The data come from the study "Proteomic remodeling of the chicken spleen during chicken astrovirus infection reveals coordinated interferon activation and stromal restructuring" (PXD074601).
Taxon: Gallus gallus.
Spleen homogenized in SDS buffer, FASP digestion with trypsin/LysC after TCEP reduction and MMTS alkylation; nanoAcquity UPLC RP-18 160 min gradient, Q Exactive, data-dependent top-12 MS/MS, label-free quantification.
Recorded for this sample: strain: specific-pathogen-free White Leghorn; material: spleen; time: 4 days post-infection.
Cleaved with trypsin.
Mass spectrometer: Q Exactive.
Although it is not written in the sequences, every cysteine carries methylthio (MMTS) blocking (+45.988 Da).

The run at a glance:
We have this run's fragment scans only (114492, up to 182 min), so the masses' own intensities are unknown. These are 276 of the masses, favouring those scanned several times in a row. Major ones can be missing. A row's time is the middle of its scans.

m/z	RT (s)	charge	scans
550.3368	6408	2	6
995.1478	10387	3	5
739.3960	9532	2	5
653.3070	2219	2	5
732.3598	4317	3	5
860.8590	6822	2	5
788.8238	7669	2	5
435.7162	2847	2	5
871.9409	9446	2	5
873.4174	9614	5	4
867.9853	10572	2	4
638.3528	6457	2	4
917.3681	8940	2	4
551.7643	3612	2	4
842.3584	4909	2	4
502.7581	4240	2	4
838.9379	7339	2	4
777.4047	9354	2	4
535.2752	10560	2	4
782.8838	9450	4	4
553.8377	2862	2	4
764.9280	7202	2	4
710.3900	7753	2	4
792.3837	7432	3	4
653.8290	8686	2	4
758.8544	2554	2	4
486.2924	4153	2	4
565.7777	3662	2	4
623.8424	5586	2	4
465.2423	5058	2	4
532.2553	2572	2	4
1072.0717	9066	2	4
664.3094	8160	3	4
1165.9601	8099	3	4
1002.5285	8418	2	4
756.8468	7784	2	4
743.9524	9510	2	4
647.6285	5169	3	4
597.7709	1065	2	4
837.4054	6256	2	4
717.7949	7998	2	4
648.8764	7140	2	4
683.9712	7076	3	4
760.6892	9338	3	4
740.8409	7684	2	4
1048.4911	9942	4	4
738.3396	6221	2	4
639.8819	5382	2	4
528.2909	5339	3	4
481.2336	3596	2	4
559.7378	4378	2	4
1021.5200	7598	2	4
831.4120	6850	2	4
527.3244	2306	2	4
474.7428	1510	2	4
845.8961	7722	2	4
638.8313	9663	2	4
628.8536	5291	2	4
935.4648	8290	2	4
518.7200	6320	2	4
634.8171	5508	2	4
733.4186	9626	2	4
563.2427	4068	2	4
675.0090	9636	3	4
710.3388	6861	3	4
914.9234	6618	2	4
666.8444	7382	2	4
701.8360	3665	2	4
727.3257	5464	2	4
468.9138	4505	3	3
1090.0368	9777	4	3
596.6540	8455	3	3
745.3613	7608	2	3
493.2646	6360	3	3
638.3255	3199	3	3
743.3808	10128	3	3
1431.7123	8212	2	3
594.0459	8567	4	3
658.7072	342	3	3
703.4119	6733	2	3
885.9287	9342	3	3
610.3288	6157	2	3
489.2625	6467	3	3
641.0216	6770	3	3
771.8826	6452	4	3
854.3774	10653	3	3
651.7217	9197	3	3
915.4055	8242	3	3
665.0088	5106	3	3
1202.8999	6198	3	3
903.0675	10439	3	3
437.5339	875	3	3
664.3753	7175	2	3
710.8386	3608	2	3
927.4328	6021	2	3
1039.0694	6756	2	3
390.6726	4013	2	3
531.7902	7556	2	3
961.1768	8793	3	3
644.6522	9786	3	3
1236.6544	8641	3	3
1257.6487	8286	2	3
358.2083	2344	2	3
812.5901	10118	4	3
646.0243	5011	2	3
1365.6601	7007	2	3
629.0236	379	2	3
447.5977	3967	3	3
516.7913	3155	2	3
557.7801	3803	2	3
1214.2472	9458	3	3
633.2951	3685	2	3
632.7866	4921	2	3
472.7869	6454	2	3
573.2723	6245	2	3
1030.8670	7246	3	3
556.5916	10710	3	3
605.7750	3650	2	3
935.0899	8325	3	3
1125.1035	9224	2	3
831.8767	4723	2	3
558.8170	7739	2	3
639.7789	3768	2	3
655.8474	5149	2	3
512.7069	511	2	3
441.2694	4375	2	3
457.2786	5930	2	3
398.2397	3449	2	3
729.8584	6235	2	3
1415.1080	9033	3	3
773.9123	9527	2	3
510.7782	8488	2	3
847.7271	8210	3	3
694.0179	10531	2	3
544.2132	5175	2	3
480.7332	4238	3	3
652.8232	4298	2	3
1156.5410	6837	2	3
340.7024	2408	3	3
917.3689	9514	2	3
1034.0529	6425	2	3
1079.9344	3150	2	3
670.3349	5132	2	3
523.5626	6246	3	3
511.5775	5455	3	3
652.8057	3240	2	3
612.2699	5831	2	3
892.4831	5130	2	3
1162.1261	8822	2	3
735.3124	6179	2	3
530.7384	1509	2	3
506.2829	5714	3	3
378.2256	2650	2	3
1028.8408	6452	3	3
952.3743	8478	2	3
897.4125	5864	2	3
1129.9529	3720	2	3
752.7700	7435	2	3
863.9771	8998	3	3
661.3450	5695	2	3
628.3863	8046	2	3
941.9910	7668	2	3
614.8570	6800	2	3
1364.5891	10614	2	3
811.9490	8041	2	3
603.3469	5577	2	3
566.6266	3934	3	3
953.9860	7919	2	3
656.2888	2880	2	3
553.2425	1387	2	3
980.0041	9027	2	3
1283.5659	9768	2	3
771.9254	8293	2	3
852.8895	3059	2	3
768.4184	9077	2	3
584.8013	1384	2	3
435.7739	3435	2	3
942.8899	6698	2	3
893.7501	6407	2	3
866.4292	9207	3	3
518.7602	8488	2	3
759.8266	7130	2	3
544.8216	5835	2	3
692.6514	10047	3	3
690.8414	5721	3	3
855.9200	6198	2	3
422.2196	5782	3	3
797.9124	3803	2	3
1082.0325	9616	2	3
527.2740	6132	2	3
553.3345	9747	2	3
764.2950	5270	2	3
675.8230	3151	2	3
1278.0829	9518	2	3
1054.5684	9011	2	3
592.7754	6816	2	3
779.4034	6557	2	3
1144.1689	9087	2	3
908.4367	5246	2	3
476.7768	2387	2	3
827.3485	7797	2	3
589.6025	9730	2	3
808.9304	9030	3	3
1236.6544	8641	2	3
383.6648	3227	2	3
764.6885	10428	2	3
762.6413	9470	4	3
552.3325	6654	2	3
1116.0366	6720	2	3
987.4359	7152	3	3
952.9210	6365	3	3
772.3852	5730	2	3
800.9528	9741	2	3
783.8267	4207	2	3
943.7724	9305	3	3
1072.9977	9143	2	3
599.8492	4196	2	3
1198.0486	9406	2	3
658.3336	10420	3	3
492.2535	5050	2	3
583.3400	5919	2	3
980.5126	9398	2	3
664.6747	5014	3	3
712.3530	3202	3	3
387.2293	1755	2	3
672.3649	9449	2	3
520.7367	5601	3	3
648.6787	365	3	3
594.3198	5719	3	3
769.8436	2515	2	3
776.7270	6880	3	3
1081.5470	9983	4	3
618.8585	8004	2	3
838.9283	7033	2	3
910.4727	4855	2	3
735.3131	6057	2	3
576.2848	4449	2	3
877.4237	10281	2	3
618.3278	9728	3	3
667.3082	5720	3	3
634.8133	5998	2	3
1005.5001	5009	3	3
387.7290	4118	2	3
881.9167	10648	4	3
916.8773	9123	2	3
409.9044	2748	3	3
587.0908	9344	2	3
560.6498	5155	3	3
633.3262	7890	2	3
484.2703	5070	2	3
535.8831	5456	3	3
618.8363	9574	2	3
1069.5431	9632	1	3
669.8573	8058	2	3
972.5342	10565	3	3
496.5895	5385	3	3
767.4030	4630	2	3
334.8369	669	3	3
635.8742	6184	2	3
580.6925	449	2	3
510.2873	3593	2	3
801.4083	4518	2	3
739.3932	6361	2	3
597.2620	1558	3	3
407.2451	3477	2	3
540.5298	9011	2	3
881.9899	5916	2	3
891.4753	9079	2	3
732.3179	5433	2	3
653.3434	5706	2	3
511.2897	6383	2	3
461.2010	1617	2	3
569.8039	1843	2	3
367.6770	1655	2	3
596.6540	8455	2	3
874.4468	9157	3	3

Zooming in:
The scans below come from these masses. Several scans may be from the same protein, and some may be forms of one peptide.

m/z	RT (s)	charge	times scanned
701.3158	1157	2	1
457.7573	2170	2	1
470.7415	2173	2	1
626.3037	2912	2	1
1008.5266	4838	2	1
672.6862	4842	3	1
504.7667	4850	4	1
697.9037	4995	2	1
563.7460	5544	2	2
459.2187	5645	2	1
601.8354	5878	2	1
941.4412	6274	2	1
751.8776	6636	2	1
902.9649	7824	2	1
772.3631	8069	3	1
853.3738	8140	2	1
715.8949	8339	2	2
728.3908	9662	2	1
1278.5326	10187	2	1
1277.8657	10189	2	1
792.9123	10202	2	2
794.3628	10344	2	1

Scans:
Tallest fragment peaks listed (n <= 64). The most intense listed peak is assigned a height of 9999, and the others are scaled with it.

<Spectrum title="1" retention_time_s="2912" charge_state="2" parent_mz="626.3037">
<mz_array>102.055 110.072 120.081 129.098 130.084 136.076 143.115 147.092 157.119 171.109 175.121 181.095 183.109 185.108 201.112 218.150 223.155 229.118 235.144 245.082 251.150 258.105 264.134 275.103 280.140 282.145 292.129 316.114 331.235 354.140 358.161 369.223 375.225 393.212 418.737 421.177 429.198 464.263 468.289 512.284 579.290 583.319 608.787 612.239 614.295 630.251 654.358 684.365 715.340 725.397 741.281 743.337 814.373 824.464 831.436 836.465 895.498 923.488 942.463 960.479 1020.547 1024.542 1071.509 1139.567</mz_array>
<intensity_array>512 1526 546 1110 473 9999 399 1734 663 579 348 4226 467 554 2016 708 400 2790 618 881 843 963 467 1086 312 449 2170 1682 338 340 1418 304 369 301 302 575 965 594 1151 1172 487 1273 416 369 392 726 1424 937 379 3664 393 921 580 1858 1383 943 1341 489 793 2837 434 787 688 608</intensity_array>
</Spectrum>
Assigned peaks: 218.150 [y2 +AK], 331.235 [y3 +L], 468.289 [y4 +H], 583.319 [y5 +D], 684.365 [y6 +T], 831.436 [y7 +F], 960.479 [y8 +E], 292.129 [b2 +YQ], 130.084 [y1-NH3], 942.463 [y8-H2O], 1071.509 [y9-NH3], 275.103 [b2-NH3], 264.134 [a2], 354.140 [int(TDH)], 102.055 [Imm-E], 110.072 [Imm-H], 120.081 [Imm-F], 136.076 [Imm-Y]
Candidate: YQEFTDHLAK
Probability correct: 0.99

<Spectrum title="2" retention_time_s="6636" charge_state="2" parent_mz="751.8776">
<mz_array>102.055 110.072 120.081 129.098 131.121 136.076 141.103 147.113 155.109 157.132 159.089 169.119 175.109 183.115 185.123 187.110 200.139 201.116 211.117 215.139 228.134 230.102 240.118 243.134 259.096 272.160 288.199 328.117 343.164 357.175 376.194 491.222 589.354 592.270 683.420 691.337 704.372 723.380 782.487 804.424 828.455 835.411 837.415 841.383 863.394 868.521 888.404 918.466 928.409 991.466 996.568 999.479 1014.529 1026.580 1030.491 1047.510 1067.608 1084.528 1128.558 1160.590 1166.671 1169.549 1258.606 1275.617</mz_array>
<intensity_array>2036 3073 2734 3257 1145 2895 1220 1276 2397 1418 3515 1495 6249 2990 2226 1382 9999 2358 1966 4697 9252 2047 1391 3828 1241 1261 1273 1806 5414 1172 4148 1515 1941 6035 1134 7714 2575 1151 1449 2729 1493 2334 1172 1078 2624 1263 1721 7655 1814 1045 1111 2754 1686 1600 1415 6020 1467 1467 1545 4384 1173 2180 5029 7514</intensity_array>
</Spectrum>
Assigned peaks: 376.194 [y3 +SNR], 491.222 [y4 +D], 592.270 [y5 +T], 691.337 [y6 +V], 804.424 [y7 +L], 918.466 [y8 +N], 1047.510 [y9 +E], 1160.590 [y10 +L], 1275.617 [y11 +D], 228.134 [b2 +NL], 343.164 [b3 +D], 1030.491 [y9-NH3], 1258.606 [y11-NH3], 200.139 [a2], 215.139 [int(LE-CO)], 243.134 [int(LE)], 357.175 [int(LEN)], 102.055 [Imm-E]
Candidate: NLDLENLVTDSNR
Probability correct: 0.99

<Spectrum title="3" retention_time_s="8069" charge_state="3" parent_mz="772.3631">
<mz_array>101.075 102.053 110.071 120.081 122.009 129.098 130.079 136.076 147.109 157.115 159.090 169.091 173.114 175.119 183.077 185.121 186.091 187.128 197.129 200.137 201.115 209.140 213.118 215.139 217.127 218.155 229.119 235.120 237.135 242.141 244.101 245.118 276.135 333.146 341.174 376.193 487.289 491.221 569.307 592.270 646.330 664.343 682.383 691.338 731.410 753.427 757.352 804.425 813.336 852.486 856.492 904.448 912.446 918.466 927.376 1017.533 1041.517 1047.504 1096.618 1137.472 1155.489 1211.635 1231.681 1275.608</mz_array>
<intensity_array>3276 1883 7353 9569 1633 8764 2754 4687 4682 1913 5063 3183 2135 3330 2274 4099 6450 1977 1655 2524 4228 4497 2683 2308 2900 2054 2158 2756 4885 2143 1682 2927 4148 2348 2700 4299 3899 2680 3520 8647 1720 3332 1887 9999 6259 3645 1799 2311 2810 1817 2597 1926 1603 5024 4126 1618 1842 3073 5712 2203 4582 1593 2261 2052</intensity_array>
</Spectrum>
Against scan 2, this peptide measures about 812.33 Da heavier. Shared peaks include that scan's y3, y4, y5, y6, y7, y8, y9 and y11. Shifted by that mass: that scan's b3 to 1155.489 (b11 here).
Assigned peaks: 175.119 [y1 +R], 376.193 [y3 +SN], 491.221 [y4 +D], 592.270 [y5 +T], 691.338 [y6 +V], 804.425 [y7 +L], 918.466 [y8 +N], 1047.504 [y9 +E], 1275.608 [y11 +DL], 235.120 [b2 +HP], 664.343 [b7], 813.336 [b8 +C], 927.376 [b9 +N], 1155.489 [b11 +LD], 646.330 [b7-H2O], 1137.472 [b11-H2O], 110.071 [Imm-H]
Candidate: HPSAVTACNLDLENLVTDSNR
Probability correct: 0.99
Likely also present: ANFQISNSDEDPFVAIHVDAK, 3+, precursor 773.04. Ions: 569.307 [y5], 753.427 [y7], 1096.618 [y10], 1211.635 [y11]

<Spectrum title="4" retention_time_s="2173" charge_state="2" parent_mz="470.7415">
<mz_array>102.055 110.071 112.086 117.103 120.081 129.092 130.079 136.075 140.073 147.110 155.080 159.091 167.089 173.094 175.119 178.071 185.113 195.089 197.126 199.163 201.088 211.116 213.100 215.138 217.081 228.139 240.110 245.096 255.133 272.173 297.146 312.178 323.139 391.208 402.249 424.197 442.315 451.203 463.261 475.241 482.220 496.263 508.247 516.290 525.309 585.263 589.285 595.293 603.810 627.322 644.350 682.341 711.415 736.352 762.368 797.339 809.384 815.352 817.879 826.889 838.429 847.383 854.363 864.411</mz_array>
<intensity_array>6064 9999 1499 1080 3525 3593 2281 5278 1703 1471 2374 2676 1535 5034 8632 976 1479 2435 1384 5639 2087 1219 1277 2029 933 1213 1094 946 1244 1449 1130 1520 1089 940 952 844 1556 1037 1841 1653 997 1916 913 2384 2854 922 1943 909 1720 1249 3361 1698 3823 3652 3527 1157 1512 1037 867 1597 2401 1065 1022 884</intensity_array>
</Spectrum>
Assigned peaks: -
Candidate: unassigned

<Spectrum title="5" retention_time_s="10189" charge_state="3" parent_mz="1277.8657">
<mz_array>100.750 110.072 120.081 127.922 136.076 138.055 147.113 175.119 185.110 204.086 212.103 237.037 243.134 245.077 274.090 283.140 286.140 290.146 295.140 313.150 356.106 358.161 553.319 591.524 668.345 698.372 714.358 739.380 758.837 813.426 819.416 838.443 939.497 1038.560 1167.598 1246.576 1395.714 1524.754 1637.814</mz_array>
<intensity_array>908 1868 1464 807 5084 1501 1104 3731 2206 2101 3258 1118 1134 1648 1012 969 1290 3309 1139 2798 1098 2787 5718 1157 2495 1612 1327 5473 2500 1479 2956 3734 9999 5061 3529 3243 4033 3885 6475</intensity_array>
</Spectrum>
Assigned peaks: 175.119 [y1 +R], 553.319 [y4 +HIQ], 668.345 [y5 +D], 739.380 [y6 +A], 838.443 [y7 +V], 939.497 [y8 +T], 1038.560 [y9 +V], 1167.598 [y10 +E], 1395.714 [y12 +DL], 698.372 [y12++], 1524.754 [y13 +E], 1637.814 [y14 +L], 819.416 [y14++], 237.037 [a2], 212.103 [int(PN)], 243.134 [int(LE)], 245.077 [int(DE)], 286.140 [int(VAD)], 295.140 [int(PNT-H2O)], 313.150 [int(PNT)], 358.161 [int(LED)], 110.072 [Imm-H], 136.076 [Imm-Y]
Candidate: DCDPNTGETDDEGYEDEYVLEDLEVTVADHIQR as its M+1 isotope
Probability correct: 0.85

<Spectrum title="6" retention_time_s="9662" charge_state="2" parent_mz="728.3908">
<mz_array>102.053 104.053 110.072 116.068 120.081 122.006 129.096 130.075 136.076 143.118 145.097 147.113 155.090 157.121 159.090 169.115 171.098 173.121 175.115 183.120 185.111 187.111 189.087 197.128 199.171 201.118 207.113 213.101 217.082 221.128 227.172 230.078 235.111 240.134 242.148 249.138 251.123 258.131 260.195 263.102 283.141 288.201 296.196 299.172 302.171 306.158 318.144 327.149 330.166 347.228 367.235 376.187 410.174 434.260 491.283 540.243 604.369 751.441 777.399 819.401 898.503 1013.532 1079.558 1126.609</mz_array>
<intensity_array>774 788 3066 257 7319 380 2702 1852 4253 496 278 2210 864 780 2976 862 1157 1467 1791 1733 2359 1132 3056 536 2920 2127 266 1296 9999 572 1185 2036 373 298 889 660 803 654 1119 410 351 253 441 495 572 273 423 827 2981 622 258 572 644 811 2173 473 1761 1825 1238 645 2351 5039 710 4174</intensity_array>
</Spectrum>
Assigned peaks: 147.113 [y1 +K], 260.195 [y2 +L], 347.228 [y3 +S], 434.260 [y4 +S], 491.283 [y5 +G], 604.369 [y6 +L], 751.441 [y7 +F], 898.503 [y8 +F], 1013.532 [y9 +D], 1126.609 [y10 +I], 217.082 [b2 +SE], 330.166 [b3 +I], 189.087 [a2], 302.171 [a3], 263.102 [int(DF)], 376.187 [int(IDF)], 410.174 [int(DFF)], 120.081 [Imm-F]
Candidate: SEIIDFFLGSSLK
Probability correct: 0.99

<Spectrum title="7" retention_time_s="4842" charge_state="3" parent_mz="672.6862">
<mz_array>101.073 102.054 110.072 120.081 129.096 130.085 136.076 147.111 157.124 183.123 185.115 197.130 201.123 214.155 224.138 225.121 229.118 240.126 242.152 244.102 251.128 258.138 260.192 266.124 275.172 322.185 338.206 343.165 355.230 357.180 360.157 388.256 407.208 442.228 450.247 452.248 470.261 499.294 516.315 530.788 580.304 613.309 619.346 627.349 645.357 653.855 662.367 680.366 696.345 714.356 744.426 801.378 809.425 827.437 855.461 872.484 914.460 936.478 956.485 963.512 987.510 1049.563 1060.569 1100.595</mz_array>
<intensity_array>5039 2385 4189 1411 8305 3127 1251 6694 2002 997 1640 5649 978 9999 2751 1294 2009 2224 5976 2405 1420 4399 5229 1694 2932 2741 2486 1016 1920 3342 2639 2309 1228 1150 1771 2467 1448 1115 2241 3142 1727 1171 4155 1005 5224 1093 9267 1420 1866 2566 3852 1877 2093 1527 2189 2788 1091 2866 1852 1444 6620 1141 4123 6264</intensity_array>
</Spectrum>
Assigned peaks: 147.111 [y1 +K], 260.192 [y2 +L], 619.346 [y5 +PFD], 963.512 [y8 +SEK], 1060.569 [y9 +P], 530.788 [y9++], 322.185 [b3 +ALH], 450.247 [b4 +Q], 613.309 [b5 +Y], 714.356 [b6 +T], 827.437 [b7 +L], 956.485 [b8 +E], 130.085 [y1-NH3], 696.345 [b6-H2O], 809.425 [b7-H2O], 360.157 [int(PFD)], 442.228 [int(PSEK)], 102.054 [Imm-E], 110.072 [Imm-H], 120.081 [Imm-F], 136.076 [Imm-Y]
Candidate: ALHQYTLEPSEKPFDLK
Probability correct: 0.99

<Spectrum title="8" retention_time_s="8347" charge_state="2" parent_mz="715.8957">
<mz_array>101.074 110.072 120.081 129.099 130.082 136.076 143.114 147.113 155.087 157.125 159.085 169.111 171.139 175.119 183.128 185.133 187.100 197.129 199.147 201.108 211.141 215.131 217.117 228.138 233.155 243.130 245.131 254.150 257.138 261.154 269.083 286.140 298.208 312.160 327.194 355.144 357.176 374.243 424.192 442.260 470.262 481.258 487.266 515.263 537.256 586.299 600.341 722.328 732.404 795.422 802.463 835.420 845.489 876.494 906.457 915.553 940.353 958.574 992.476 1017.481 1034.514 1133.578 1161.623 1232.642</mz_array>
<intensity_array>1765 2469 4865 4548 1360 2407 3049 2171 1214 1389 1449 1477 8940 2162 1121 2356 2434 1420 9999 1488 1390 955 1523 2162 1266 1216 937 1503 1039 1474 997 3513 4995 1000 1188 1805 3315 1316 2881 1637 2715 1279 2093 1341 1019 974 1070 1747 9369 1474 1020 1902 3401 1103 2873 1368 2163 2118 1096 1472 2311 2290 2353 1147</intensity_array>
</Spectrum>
Assigned peaks: 147.113 [y1 +K], 537.256 [y4 +LCQ], 722.328 [y6 +NA], 835.420 [y7 +I], 906.457 [y8 +A], 1034.514 [y9 +Q], 1133.578 [y10 +V], 1232.642 [y11 +V], 199.147 [b2 +VV], 298.208 [b3 +V], 1017.481 [y9-NH3]
Candidate: VVVVQAINALCQK
Probability correct: 0.99

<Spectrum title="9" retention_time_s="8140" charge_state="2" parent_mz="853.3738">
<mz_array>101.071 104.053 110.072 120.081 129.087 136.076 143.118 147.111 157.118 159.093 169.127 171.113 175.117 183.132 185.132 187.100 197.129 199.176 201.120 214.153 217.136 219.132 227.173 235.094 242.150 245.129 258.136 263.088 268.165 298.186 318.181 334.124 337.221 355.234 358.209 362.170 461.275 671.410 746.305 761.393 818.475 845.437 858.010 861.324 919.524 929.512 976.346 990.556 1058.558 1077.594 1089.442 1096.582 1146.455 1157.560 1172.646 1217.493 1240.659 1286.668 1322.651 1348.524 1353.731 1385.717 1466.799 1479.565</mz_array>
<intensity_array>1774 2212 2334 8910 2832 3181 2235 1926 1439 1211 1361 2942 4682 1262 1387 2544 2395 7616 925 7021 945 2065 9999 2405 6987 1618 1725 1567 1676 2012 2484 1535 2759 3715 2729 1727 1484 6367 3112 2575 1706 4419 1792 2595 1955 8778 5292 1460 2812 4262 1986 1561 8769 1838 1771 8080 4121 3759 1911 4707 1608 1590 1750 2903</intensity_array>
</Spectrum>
Assigned peaks: 175.117 [y1 +R], 746.305 [y6], 861.324 [y7 +D], 976.346 [y8 +D], 1089.442 [y9 +I], 1146.455 [y10 +G], 1217.493 [y11 +A], 1348.524 [y12 +M], 1479.565 [y13 +M], 227.173 [b2 +LL], 358.209 [b3 +M], 845.437 [b8], 242.150 [int(AGI)], 334.124 [int(MMA)], 104.053 [Imm-M], 136.076 [Imm-Y]
Candidate: LLMMAGIDDCYTSAR
Probability correct: 0.99

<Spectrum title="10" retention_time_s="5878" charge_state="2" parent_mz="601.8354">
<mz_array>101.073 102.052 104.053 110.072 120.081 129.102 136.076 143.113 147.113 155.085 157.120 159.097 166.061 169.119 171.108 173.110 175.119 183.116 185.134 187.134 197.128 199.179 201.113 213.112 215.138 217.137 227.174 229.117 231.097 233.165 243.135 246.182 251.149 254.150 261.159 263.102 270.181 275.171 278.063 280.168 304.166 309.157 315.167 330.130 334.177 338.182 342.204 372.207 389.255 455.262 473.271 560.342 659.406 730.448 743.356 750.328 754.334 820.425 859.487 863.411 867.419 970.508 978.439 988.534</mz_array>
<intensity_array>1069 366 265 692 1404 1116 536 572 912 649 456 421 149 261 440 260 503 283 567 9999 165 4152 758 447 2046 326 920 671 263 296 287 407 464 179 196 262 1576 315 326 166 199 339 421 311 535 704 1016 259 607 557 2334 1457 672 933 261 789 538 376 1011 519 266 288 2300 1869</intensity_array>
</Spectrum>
Assigned peaks: 147.113 [y1 +K], 246.182 [y2 +V], 560.342 [y5 +SNI], 659.406 [y6 +V], 730.448 [y7 +A], 859.487 [y8 +E], 988.534 [y9 +E], 215.138 [b2 +TL], 129.102 [y1-H2O], 197.128 [b2-H2O]
Candidate: TLEEAVSNIVK
Probability correct: 0.99

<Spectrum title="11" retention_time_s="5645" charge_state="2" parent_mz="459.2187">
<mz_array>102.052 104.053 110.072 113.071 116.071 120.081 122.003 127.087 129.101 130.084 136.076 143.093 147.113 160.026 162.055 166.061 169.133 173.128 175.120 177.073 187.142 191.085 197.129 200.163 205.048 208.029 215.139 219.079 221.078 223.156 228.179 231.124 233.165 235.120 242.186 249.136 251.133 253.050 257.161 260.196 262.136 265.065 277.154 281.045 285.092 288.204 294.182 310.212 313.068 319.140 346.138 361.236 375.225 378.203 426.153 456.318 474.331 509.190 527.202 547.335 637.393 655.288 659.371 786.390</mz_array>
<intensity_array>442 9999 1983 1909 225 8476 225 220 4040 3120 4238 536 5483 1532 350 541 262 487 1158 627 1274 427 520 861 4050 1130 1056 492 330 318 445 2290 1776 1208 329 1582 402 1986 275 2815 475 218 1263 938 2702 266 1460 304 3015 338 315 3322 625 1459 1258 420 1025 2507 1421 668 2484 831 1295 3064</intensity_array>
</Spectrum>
Assigned peaks: 147.113 [y1 +K], 260.196 [y2 +I], 474.331 [y4 +LT], 637.393 [y5 +Y], 786.390 [y6 +C], 281.045 [b2 +MC], 130.084 [y1-NH3], 242.186 [y2-H2O], 456.318 [y4-H2O], 253.050 [a2], 378.203 [int(YLT)], 426.153 [int(CYL)], 527.202 [int(CYLT)], 104.053 [Imm-M], 136.076 [Imm-Y]
Candidate: MCYLTIK
Probability correct: 0.99

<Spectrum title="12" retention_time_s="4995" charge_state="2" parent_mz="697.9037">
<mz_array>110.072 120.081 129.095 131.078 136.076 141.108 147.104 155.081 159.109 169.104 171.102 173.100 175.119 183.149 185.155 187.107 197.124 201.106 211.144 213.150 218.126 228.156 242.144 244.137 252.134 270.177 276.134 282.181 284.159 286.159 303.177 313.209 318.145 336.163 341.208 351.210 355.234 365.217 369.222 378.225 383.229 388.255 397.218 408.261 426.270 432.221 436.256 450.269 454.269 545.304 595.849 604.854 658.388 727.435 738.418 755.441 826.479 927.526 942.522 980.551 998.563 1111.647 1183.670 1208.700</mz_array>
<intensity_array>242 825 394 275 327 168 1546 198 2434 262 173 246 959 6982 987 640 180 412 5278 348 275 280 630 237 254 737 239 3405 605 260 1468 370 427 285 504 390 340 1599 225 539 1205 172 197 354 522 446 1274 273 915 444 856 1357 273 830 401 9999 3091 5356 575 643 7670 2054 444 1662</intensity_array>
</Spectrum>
Assigned peaks: 175.119 [y1 +R], 303.177 [y2 +Q], 432.221 [y3 +E], 545.304 [y4 +I], 658.388 [y5 +I], 755.441 [y6 +P], 378.225 [y6++], 826.479 [y7 +A], 927.526 [y8 +T], 998.563 [y9 +A], 1111.647 [y10 +L], 1208.700 [y11 +P], 604.854 [y11++], 187.107 [b2 +SV], 284.159 [b3 +P], 738.418 [y6-NH3], 369.222 [y6-H2O++], 980.551 [y9-H2O], 595.849 [y11-H2O++], 450.269 [b5-H2O], 183.149 [int(PL-CO)], 211.144 [int(PL)], 282.181 [int(PLA)], 383.229 [int(PLAT)], 454.269 [int(PLATA)]
Candidate: SVPLATAPIIEQR
Probability correct: 0.99

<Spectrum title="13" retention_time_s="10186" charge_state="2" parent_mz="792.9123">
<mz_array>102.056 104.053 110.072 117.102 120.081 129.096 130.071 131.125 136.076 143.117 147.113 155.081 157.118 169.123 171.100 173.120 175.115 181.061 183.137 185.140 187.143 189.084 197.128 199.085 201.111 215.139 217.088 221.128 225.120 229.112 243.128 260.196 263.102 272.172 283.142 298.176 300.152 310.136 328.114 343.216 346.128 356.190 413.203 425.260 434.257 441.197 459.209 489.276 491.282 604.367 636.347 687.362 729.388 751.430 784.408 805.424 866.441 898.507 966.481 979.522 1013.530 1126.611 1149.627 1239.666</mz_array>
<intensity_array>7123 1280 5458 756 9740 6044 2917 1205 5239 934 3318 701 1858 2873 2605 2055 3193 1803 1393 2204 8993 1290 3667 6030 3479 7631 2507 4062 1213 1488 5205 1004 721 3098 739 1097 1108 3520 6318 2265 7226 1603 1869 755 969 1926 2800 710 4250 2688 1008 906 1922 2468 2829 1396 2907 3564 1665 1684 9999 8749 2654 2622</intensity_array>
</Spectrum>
Against scan 6, the neutral mass is about 129.04 Da heavier. The peaks in common include that scan's y2, y4, y5, y6, y7, y8, y9 and y10. Moved by the same mass: that scan's b2 to 346.128 (b3 here), b3 to 459.209 (b4 here).
Assigned peaks: 147.113 [y1 +K], 260.196 [y2 +L], 434.257 [y4 +SS], 491.282 [y5 +G], 604.367 [y6 +L], 751.430 [y7 +F], 898.507 [y8 +F], 1013.530 [y9 +D], 1126.611 [y10 +I], 346.128 [b3 +ESE], 459.209 [b4 +I], 328.114 [b3-H2O], 441.197 [b4-H2O], 102.056 [a1], 189.084 [a2], 784.408 [p-NH3++], 120.081 [Imm-F]
Candidate: ESEIIDFFLGSSLK
Probability correct: 0.99

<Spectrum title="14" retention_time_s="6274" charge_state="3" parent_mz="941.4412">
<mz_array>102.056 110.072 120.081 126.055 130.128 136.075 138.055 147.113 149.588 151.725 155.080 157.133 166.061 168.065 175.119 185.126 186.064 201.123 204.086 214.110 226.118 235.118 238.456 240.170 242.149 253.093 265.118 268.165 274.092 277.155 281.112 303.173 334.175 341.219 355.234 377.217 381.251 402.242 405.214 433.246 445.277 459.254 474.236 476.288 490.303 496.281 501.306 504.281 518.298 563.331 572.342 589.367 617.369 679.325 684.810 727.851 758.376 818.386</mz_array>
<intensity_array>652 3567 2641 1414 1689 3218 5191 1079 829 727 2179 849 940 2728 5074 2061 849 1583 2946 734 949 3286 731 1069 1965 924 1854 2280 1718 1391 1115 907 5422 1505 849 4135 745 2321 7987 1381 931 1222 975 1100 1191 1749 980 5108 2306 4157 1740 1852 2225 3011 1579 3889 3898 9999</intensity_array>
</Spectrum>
Assigned peaks: -
Candidate: not identified

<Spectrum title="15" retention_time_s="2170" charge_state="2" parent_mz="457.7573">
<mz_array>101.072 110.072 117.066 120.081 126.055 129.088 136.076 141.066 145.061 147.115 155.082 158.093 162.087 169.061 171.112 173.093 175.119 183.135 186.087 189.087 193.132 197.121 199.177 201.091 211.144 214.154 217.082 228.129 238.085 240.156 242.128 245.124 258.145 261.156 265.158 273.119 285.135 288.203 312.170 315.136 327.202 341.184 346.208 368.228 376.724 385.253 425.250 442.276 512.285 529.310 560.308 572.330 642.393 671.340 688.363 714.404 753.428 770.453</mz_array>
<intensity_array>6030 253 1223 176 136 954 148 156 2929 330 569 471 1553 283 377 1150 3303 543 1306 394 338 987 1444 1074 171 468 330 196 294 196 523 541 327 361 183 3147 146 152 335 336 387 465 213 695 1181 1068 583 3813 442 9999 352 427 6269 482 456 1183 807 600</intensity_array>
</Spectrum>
Assigned peaks: 175.119 [y1 +R], 288.203 [y2 +L], 642.393 [y6], 186.087 [b2 +GQ], 273.119 [b3 +S], 169.061 [b2-NH3], 158.093 [a2], 245.124 [a3], 258.145 [int(VGT)], 341.184 [int(SPVG)], 101.072 [Imm-Q]
Candidate: GQSPVGTLR
Probability correct: 0.40

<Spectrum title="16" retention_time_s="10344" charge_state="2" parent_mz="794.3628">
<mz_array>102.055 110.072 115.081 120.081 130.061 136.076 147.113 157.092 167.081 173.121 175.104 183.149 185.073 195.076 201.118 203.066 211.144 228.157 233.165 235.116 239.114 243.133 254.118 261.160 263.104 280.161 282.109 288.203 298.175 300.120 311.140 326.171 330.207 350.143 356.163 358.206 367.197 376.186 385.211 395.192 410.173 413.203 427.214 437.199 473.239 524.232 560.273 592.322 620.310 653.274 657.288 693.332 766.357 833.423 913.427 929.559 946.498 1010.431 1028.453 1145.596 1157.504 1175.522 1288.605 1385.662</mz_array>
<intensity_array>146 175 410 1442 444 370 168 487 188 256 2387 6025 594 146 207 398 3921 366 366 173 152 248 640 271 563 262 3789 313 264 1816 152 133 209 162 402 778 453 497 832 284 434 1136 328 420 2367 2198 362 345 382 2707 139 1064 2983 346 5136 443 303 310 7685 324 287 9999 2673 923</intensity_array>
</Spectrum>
Assigned peaks: 288.203 [y2 +LR], 437.199 [y3 +C], 524.232 [y4 +S], 653.274 [y5 +E], 766.357 [y6 +I], 913.427 [y7 +F], 1028.453 [y8 +D], 1175.522 [y9 +F], 1288.605 [y10 +L], 1385.662 [y11 +P], 693.332 [y11++], 203.066 [b2 +DS], 300.120 [b3 +P], 413.203 [b4 +L], 560.273 [b5 +F], 1157.504 [y9-H2O], 282.109 [b3-H2O], 395.192 [b4-H2O], 657.288 [b6-H2O], 385.211 [a4], 183.149 [int(PL-CO)], 211.144 [int(PL)], 233.165 [int(LF-CO)], 243.133 [int(IE)], 261.160 [int(LF)], 263.104 [int(FD)], 298.175 [int(SPL)], 376.186 [int(LFD)], 410.173 [int(FDF)], 473.239 [int(PLFD)], 620.310 [int(PLFDF)], 102.055 [Imm-E], 120.081 [Imm-F]
Candidate: DSPLFDFIESCLR
Probability correct: 0.99

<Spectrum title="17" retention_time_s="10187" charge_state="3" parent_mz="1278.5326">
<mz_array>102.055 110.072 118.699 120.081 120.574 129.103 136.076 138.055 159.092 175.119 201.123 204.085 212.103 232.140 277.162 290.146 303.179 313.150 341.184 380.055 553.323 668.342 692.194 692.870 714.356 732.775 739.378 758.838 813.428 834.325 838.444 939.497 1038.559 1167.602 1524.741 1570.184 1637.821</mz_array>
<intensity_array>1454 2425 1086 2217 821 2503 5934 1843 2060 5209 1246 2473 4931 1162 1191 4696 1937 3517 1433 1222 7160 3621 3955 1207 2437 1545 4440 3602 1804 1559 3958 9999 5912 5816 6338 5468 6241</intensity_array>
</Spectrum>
Assigned peaks: 175.119 [y1 +R], 303.179 [y2 +Q], 553.323 [y4 +HI], 277.162 [y4++], 668.342 [y5 +D], 739.378 [y6 +A], 838.444 [y7 +V], 939.497 [y8 +T], 1038.559 [y9 +V], 1167.602 [y10 +E], 1524.741 [y13 +EDL], 1637.821 [y14 +L], 1570.184 [y27++], 380.055 [b3 +DCD], 692.194 [b6 +PNT], 201.123 [int(VT)], 212.103 [int(PN)], 313.150 [int(PNT)], 102.055 [Imm-E], 110.072 [Imm-H], 136.076 [Imm-Y]
Candidate: DCDPNTGETDDEGYEDEYVLEDLEVTVADHIQR as its M+3 isotope
Probability correct: 0.85

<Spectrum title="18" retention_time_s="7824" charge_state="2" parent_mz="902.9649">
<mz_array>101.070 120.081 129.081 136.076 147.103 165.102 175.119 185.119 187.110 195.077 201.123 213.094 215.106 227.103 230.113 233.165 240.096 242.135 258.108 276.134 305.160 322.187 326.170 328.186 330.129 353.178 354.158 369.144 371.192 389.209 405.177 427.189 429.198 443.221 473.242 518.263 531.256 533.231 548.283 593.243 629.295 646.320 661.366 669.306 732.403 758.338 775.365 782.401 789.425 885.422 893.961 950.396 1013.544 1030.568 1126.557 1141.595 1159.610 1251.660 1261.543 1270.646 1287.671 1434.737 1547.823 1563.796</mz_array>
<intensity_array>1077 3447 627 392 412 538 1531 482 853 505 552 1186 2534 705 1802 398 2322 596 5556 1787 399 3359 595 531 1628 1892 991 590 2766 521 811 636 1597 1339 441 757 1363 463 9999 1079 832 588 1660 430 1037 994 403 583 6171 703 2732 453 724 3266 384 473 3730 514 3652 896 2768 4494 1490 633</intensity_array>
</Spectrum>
Assigned peaks: 175.119 [y1 +R], 322.187 [y2 +F], 548.283 [y4 +PE], 661.366 [y5 +I], 732.403 [y6 +A], 789.425 [y7 +G], 1030.568 [y9 +QL], 1159.610 [y10 +E], 1287.671 [y11 +Q], 1434.737 [y12 +F], 1547.823 [y13 +I], 258.108 [b2 +QE], 371.192 [b3 +I], 518.263 [b4 +F], 646.320 [b5 +Q], 775.365 [b6 +E], 305.160 [y2-NH3], 531.256 [y4-NH3], 1013.544 [y9-NH3], 1141.595 [y10-H2O], 1270.646 [y11-NH3], 240.096 [b2-H2O], 353.178 [b3-H2O], 629.295 [b5-NH3], 758.338 [b6-NH3], 1126.557 [b10-H2O], 101.070 [a1], 230.113 [a2], 893.961 [p-H2O++], 227.103 [int(PE)], 276.134 [int(FQ)], 405.177 [int(FQE)], 120.081 [Imm-F]
Candidate: QEIFQEQLGAIPEFR
Probability correct: 0.99

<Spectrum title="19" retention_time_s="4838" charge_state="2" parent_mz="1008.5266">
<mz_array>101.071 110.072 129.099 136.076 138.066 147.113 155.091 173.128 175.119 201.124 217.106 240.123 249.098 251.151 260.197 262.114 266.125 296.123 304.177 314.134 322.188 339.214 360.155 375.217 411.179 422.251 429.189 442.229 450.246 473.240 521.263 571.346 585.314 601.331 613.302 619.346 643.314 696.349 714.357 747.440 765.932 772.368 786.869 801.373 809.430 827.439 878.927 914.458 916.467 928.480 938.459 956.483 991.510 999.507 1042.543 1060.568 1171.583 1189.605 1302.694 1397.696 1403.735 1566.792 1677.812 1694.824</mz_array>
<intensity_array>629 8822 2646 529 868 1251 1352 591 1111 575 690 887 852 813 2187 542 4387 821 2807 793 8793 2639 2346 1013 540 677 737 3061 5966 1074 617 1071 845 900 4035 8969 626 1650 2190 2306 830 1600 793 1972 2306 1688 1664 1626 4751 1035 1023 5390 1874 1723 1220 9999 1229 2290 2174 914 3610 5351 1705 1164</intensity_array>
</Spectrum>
Same neutral mass as scan 7, at another charge and at about the same time. Shared peaks include that scan's b5, b6, b7, b8, y1, y2, y5 and y9.
Assigned peaks: 147.113 [y1 +K], 260.197 [y2 +L], 619.346 [y5 +PFD], 747.440 [y6 +K], 1060.568 [y9 +PSE], 1189.605 [y10 +E], 1302.694 [y11 +L], 1403.735 [y12 +T], 1566.792 [y13 +Y], 916.467 [y15++ +HQ], 322.188 [b3 +ALH], 450.246 [b4 +Q], 613.302 [b5 +Y], 714.357 [b6 +T], 827.439 [b7 +L], 956.483 [b8 +E], 1397.696 [b12], 878.927 [b15++ +PFD], 601.331 [y5-H2O], 1042.543 [y9-H2O], 1171.583 [y10-H2O], 304.177 [b3-H2O], 696.349 [b6-H2O], 809.430 [b7-H2O], 422.251 [a4], 585.314 [a5], 999.507 [p-H2O++], 251.151 [int(LH)], 266.125 [int(HQ)], 296.123 [int(EPS-H2O)], 314.134 [int(EPS)], 360.155 [int(PFD)], 429.189 [int(HQY)], 442.229 [int(PSEK)], 473.240 [int(PFDL)], 101.071 [Imm-Q], 110.072 [Imm-H], 136.076 [Imm-Y]
Candidate: ALHQYTLEPSEKPFDLK
Probability correct: 0.99

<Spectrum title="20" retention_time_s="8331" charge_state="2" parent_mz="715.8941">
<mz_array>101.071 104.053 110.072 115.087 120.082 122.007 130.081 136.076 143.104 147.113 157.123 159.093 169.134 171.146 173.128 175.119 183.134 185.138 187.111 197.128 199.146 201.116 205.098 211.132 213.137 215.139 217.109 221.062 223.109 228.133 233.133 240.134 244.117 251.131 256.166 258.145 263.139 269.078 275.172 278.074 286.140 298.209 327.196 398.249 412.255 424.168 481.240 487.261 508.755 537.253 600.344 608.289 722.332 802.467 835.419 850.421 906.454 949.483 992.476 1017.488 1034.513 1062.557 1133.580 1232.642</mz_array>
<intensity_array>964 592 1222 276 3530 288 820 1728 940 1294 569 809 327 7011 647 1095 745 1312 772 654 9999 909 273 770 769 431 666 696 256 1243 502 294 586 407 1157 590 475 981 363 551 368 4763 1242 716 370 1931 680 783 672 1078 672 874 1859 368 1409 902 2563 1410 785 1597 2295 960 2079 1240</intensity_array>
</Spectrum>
The same precursor as scan 8 and at about the same time. Recurring here: scan 8's y1, y4, y6, y7, y8, y9, y10 and y11.
Assigned peaks: 147.113 [y1 +K], 275.172 [y2 +Q], 424.168 [y3 +C], 537.253 [y4 +L], 608.289 [y5 +A], 722.332 [y6 +N], 835.419 [y7 +I], 906.454 [y8 +A], 1034.513 [y9 +Q], 1133.580 [y10 +V], 1232.642 [y11 +V], 199.146 [b2 +VV], 298.209 [b3 +V], 258.145 [y2-NH3], 1017.488 [y9-NH3], 228.133 [int(VQ)], 412.255 [int(VQAI)], 101.071 [Imm-Q]
Candidate: VVVVQAINALCQK
Probability correct: 0.99

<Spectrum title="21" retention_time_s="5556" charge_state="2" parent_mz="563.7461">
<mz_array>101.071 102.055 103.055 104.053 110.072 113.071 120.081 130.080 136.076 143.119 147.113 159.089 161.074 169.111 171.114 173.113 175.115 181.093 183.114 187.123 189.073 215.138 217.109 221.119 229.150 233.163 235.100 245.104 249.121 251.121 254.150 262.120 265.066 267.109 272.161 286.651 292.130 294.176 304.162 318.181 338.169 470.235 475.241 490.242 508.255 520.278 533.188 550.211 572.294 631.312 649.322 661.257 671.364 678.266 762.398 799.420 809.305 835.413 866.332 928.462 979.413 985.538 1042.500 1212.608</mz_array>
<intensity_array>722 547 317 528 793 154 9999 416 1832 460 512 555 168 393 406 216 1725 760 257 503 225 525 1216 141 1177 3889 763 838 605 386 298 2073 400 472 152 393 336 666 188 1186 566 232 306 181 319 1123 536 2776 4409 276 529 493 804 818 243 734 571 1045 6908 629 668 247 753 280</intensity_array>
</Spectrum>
Assigned peaks: 304.162 [y2 +ER], 550.211 [y4 +PC], 678.266 [y5 +Q], 809.305 [y6 +M], 866.332 [y7 +G], 979.413 [y8 +L], 318.181 [b3 +FLG], 533.188 [y4-NH3], 233.163 [a2], 143.119 [int(LG-CO)], 171.114 [int(LG)], 101.071 [Imm-Q], 102.055 [Imm-E], 104.053 [Imm-M], 120.081 [Imm-F]
Candidate: FLGMQPCER
Probability correct: 0.99

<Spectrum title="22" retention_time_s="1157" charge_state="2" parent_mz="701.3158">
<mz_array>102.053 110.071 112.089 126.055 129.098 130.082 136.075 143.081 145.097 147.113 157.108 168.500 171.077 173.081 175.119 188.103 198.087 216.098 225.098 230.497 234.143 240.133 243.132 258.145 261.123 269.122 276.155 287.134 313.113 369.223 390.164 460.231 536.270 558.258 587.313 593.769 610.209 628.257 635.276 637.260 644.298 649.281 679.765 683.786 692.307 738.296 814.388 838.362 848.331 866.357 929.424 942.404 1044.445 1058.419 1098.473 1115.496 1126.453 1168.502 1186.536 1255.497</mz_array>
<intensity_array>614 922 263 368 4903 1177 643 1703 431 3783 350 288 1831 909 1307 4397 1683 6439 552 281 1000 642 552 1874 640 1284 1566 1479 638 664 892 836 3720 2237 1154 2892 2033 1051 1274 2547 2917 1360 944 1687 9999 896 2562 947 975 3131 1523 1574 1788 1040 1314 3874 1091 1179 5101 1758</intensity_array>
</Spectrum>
Assigned peaks: -
Candidate: no peptide assigned

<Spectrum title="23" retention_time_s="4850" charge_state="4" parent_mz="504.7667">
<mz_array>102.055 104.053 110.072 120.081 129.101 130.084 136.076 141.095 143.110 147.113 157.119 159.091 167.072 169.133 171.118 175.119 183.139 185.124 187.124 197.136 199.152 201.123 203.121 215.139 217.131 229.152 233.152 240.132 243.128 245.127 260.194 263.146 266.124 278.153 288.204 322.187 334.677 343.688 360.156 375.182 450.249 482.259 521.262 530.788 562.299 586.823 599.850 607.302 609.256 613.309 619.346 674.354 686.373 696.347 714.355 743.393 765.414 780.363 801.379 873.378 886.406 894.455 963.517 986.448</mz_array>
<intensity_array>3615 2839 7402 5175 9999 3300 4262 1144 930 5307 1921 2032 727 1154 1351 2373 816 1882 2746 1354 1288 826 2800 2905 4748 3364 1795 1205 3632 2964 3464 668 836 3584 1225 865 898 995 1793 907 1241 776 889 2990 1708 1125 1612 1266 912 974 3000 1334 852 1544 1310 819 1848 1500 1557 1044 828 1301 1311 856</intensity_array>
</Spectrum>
Same neutral mass as scan 7, in a different charge state and at about the same time. Shared peaks include scan 7's b4, b5, b6, y1, y2, y5, y8 and y9++.
Assigned peaks: 147.113 [y1 +K], 260.194 [y2 +L], 619.346 [y5 +PFD], 963.517 [y8 +SEK], 482.259 [y8++], 530.788 [y9++ +P], 322.187 [b3 +ALH], 450.249 [b4 +Q], 613.309 [b5 +Y], 714.355 [b6 +T], 129.101 [y1-H2O], 130.084 [y1-NH3], 696.347 [b6-H2O], 360.156 [int(PFD)], 102.055 [Imm-E], 110.072 [Imm-H], 120.081 [Imm-F], 136.076 [Imm-Y]
Candidate: ALHQYTLEPSEKPFDLK
Probability correct: 0.99

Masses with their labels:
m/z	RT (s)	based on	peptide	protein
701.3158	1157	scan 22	no label	-
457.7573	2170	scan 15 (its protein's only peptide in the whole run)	GQSPVGTLR (only a guess)	Golgi associated RAB2 interactor protein-like Rab2B-binding domain-containing protein (A0A8V0XNH4), if the peptide is right (rests on one peptide)
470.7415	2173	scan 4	no label	-
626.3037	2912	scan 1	YQEFTDHLAK	RPS2
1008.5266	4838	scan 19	ALHQYTLEPSEKPFDLK	Coatomer subunit gamma (Q5F402)
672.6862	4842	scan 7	ALHQYTLEPSEKPFDLK	Coatomer subunit gamma (Q5F402)
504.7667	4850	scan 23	ALHQYTLEPSEKPFDLK	Coatomer subunit gamma (Q5F402)
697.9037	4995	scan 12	SVPLATAPIIEQR	Coatomer subunit gamma (Q5F402)
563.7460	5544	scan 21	FLGMQPCER	Coatomer subunit gamma (Q5F402)
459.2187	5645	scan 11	MCYLTIK	Coatomer subunit gamma (Q5F402)
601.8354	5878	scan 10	TLEEAVSNIVK	Coatomer subunit gamma (Q5F402)
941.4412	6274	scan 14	no label	-
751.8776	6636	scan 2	NLDLENLVTDSNR	Coatomer subunit gamma (Q5F402)
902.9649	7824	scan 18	QEIFQEQLGAIPEFR	Coatomer subunit gamma (Q5F402)
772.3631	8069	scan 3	HPSAVTACNLDLENLVTDSNR	Coatomer subunit gamma (Q5F402)
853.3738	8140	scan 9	LLMMAGIDDCYTSAR	RPS2
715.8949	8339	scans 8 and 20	VVVVQAINALCQK	Coatomer subunit gamma (Q5F402)
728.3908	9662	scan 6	SEIIDFFLGSSLK	RPS2
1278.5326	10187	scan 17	DCDPNTGETDDEGYEDEYVLEDLEVTVADHIQR as its M+3 isotope	Coatomer subunit gamma (Q5F402)
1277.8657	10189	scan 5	DCDPNTGETDDEGYEDEYVLEDLEVTVADHIQR as its M+1 isotope	Coatomer subunit gamma (Q5F402)
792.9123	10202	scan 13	ESEIIDFFLGSSLK	RPS2
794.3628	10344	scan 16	DSPLFDFIESCLR	Coatomer subunit gamma (Q5F402)

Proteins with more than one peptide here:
- Scans 1, 6, 9 and 13: 4 peptides of Small ribosomal subunit protein uS5 (RPS2, A0A8V0Z985). These scans cover residues 71-84, 194-208 and 247-256 of its 274 residues.
- Scans 2, 3, 5, 7, 8, 10, 11, 12, 16, 17, 18, 19, 20, 21 and 23: 11 peptides of Coatomer subunit gamma (RCJMB04_3p13, Q5F402). These scans cover residues 87-93, 248-260, 318-338, 377-389, 561-590, 610-624, 734-766 and 796-815 of its 874 residues.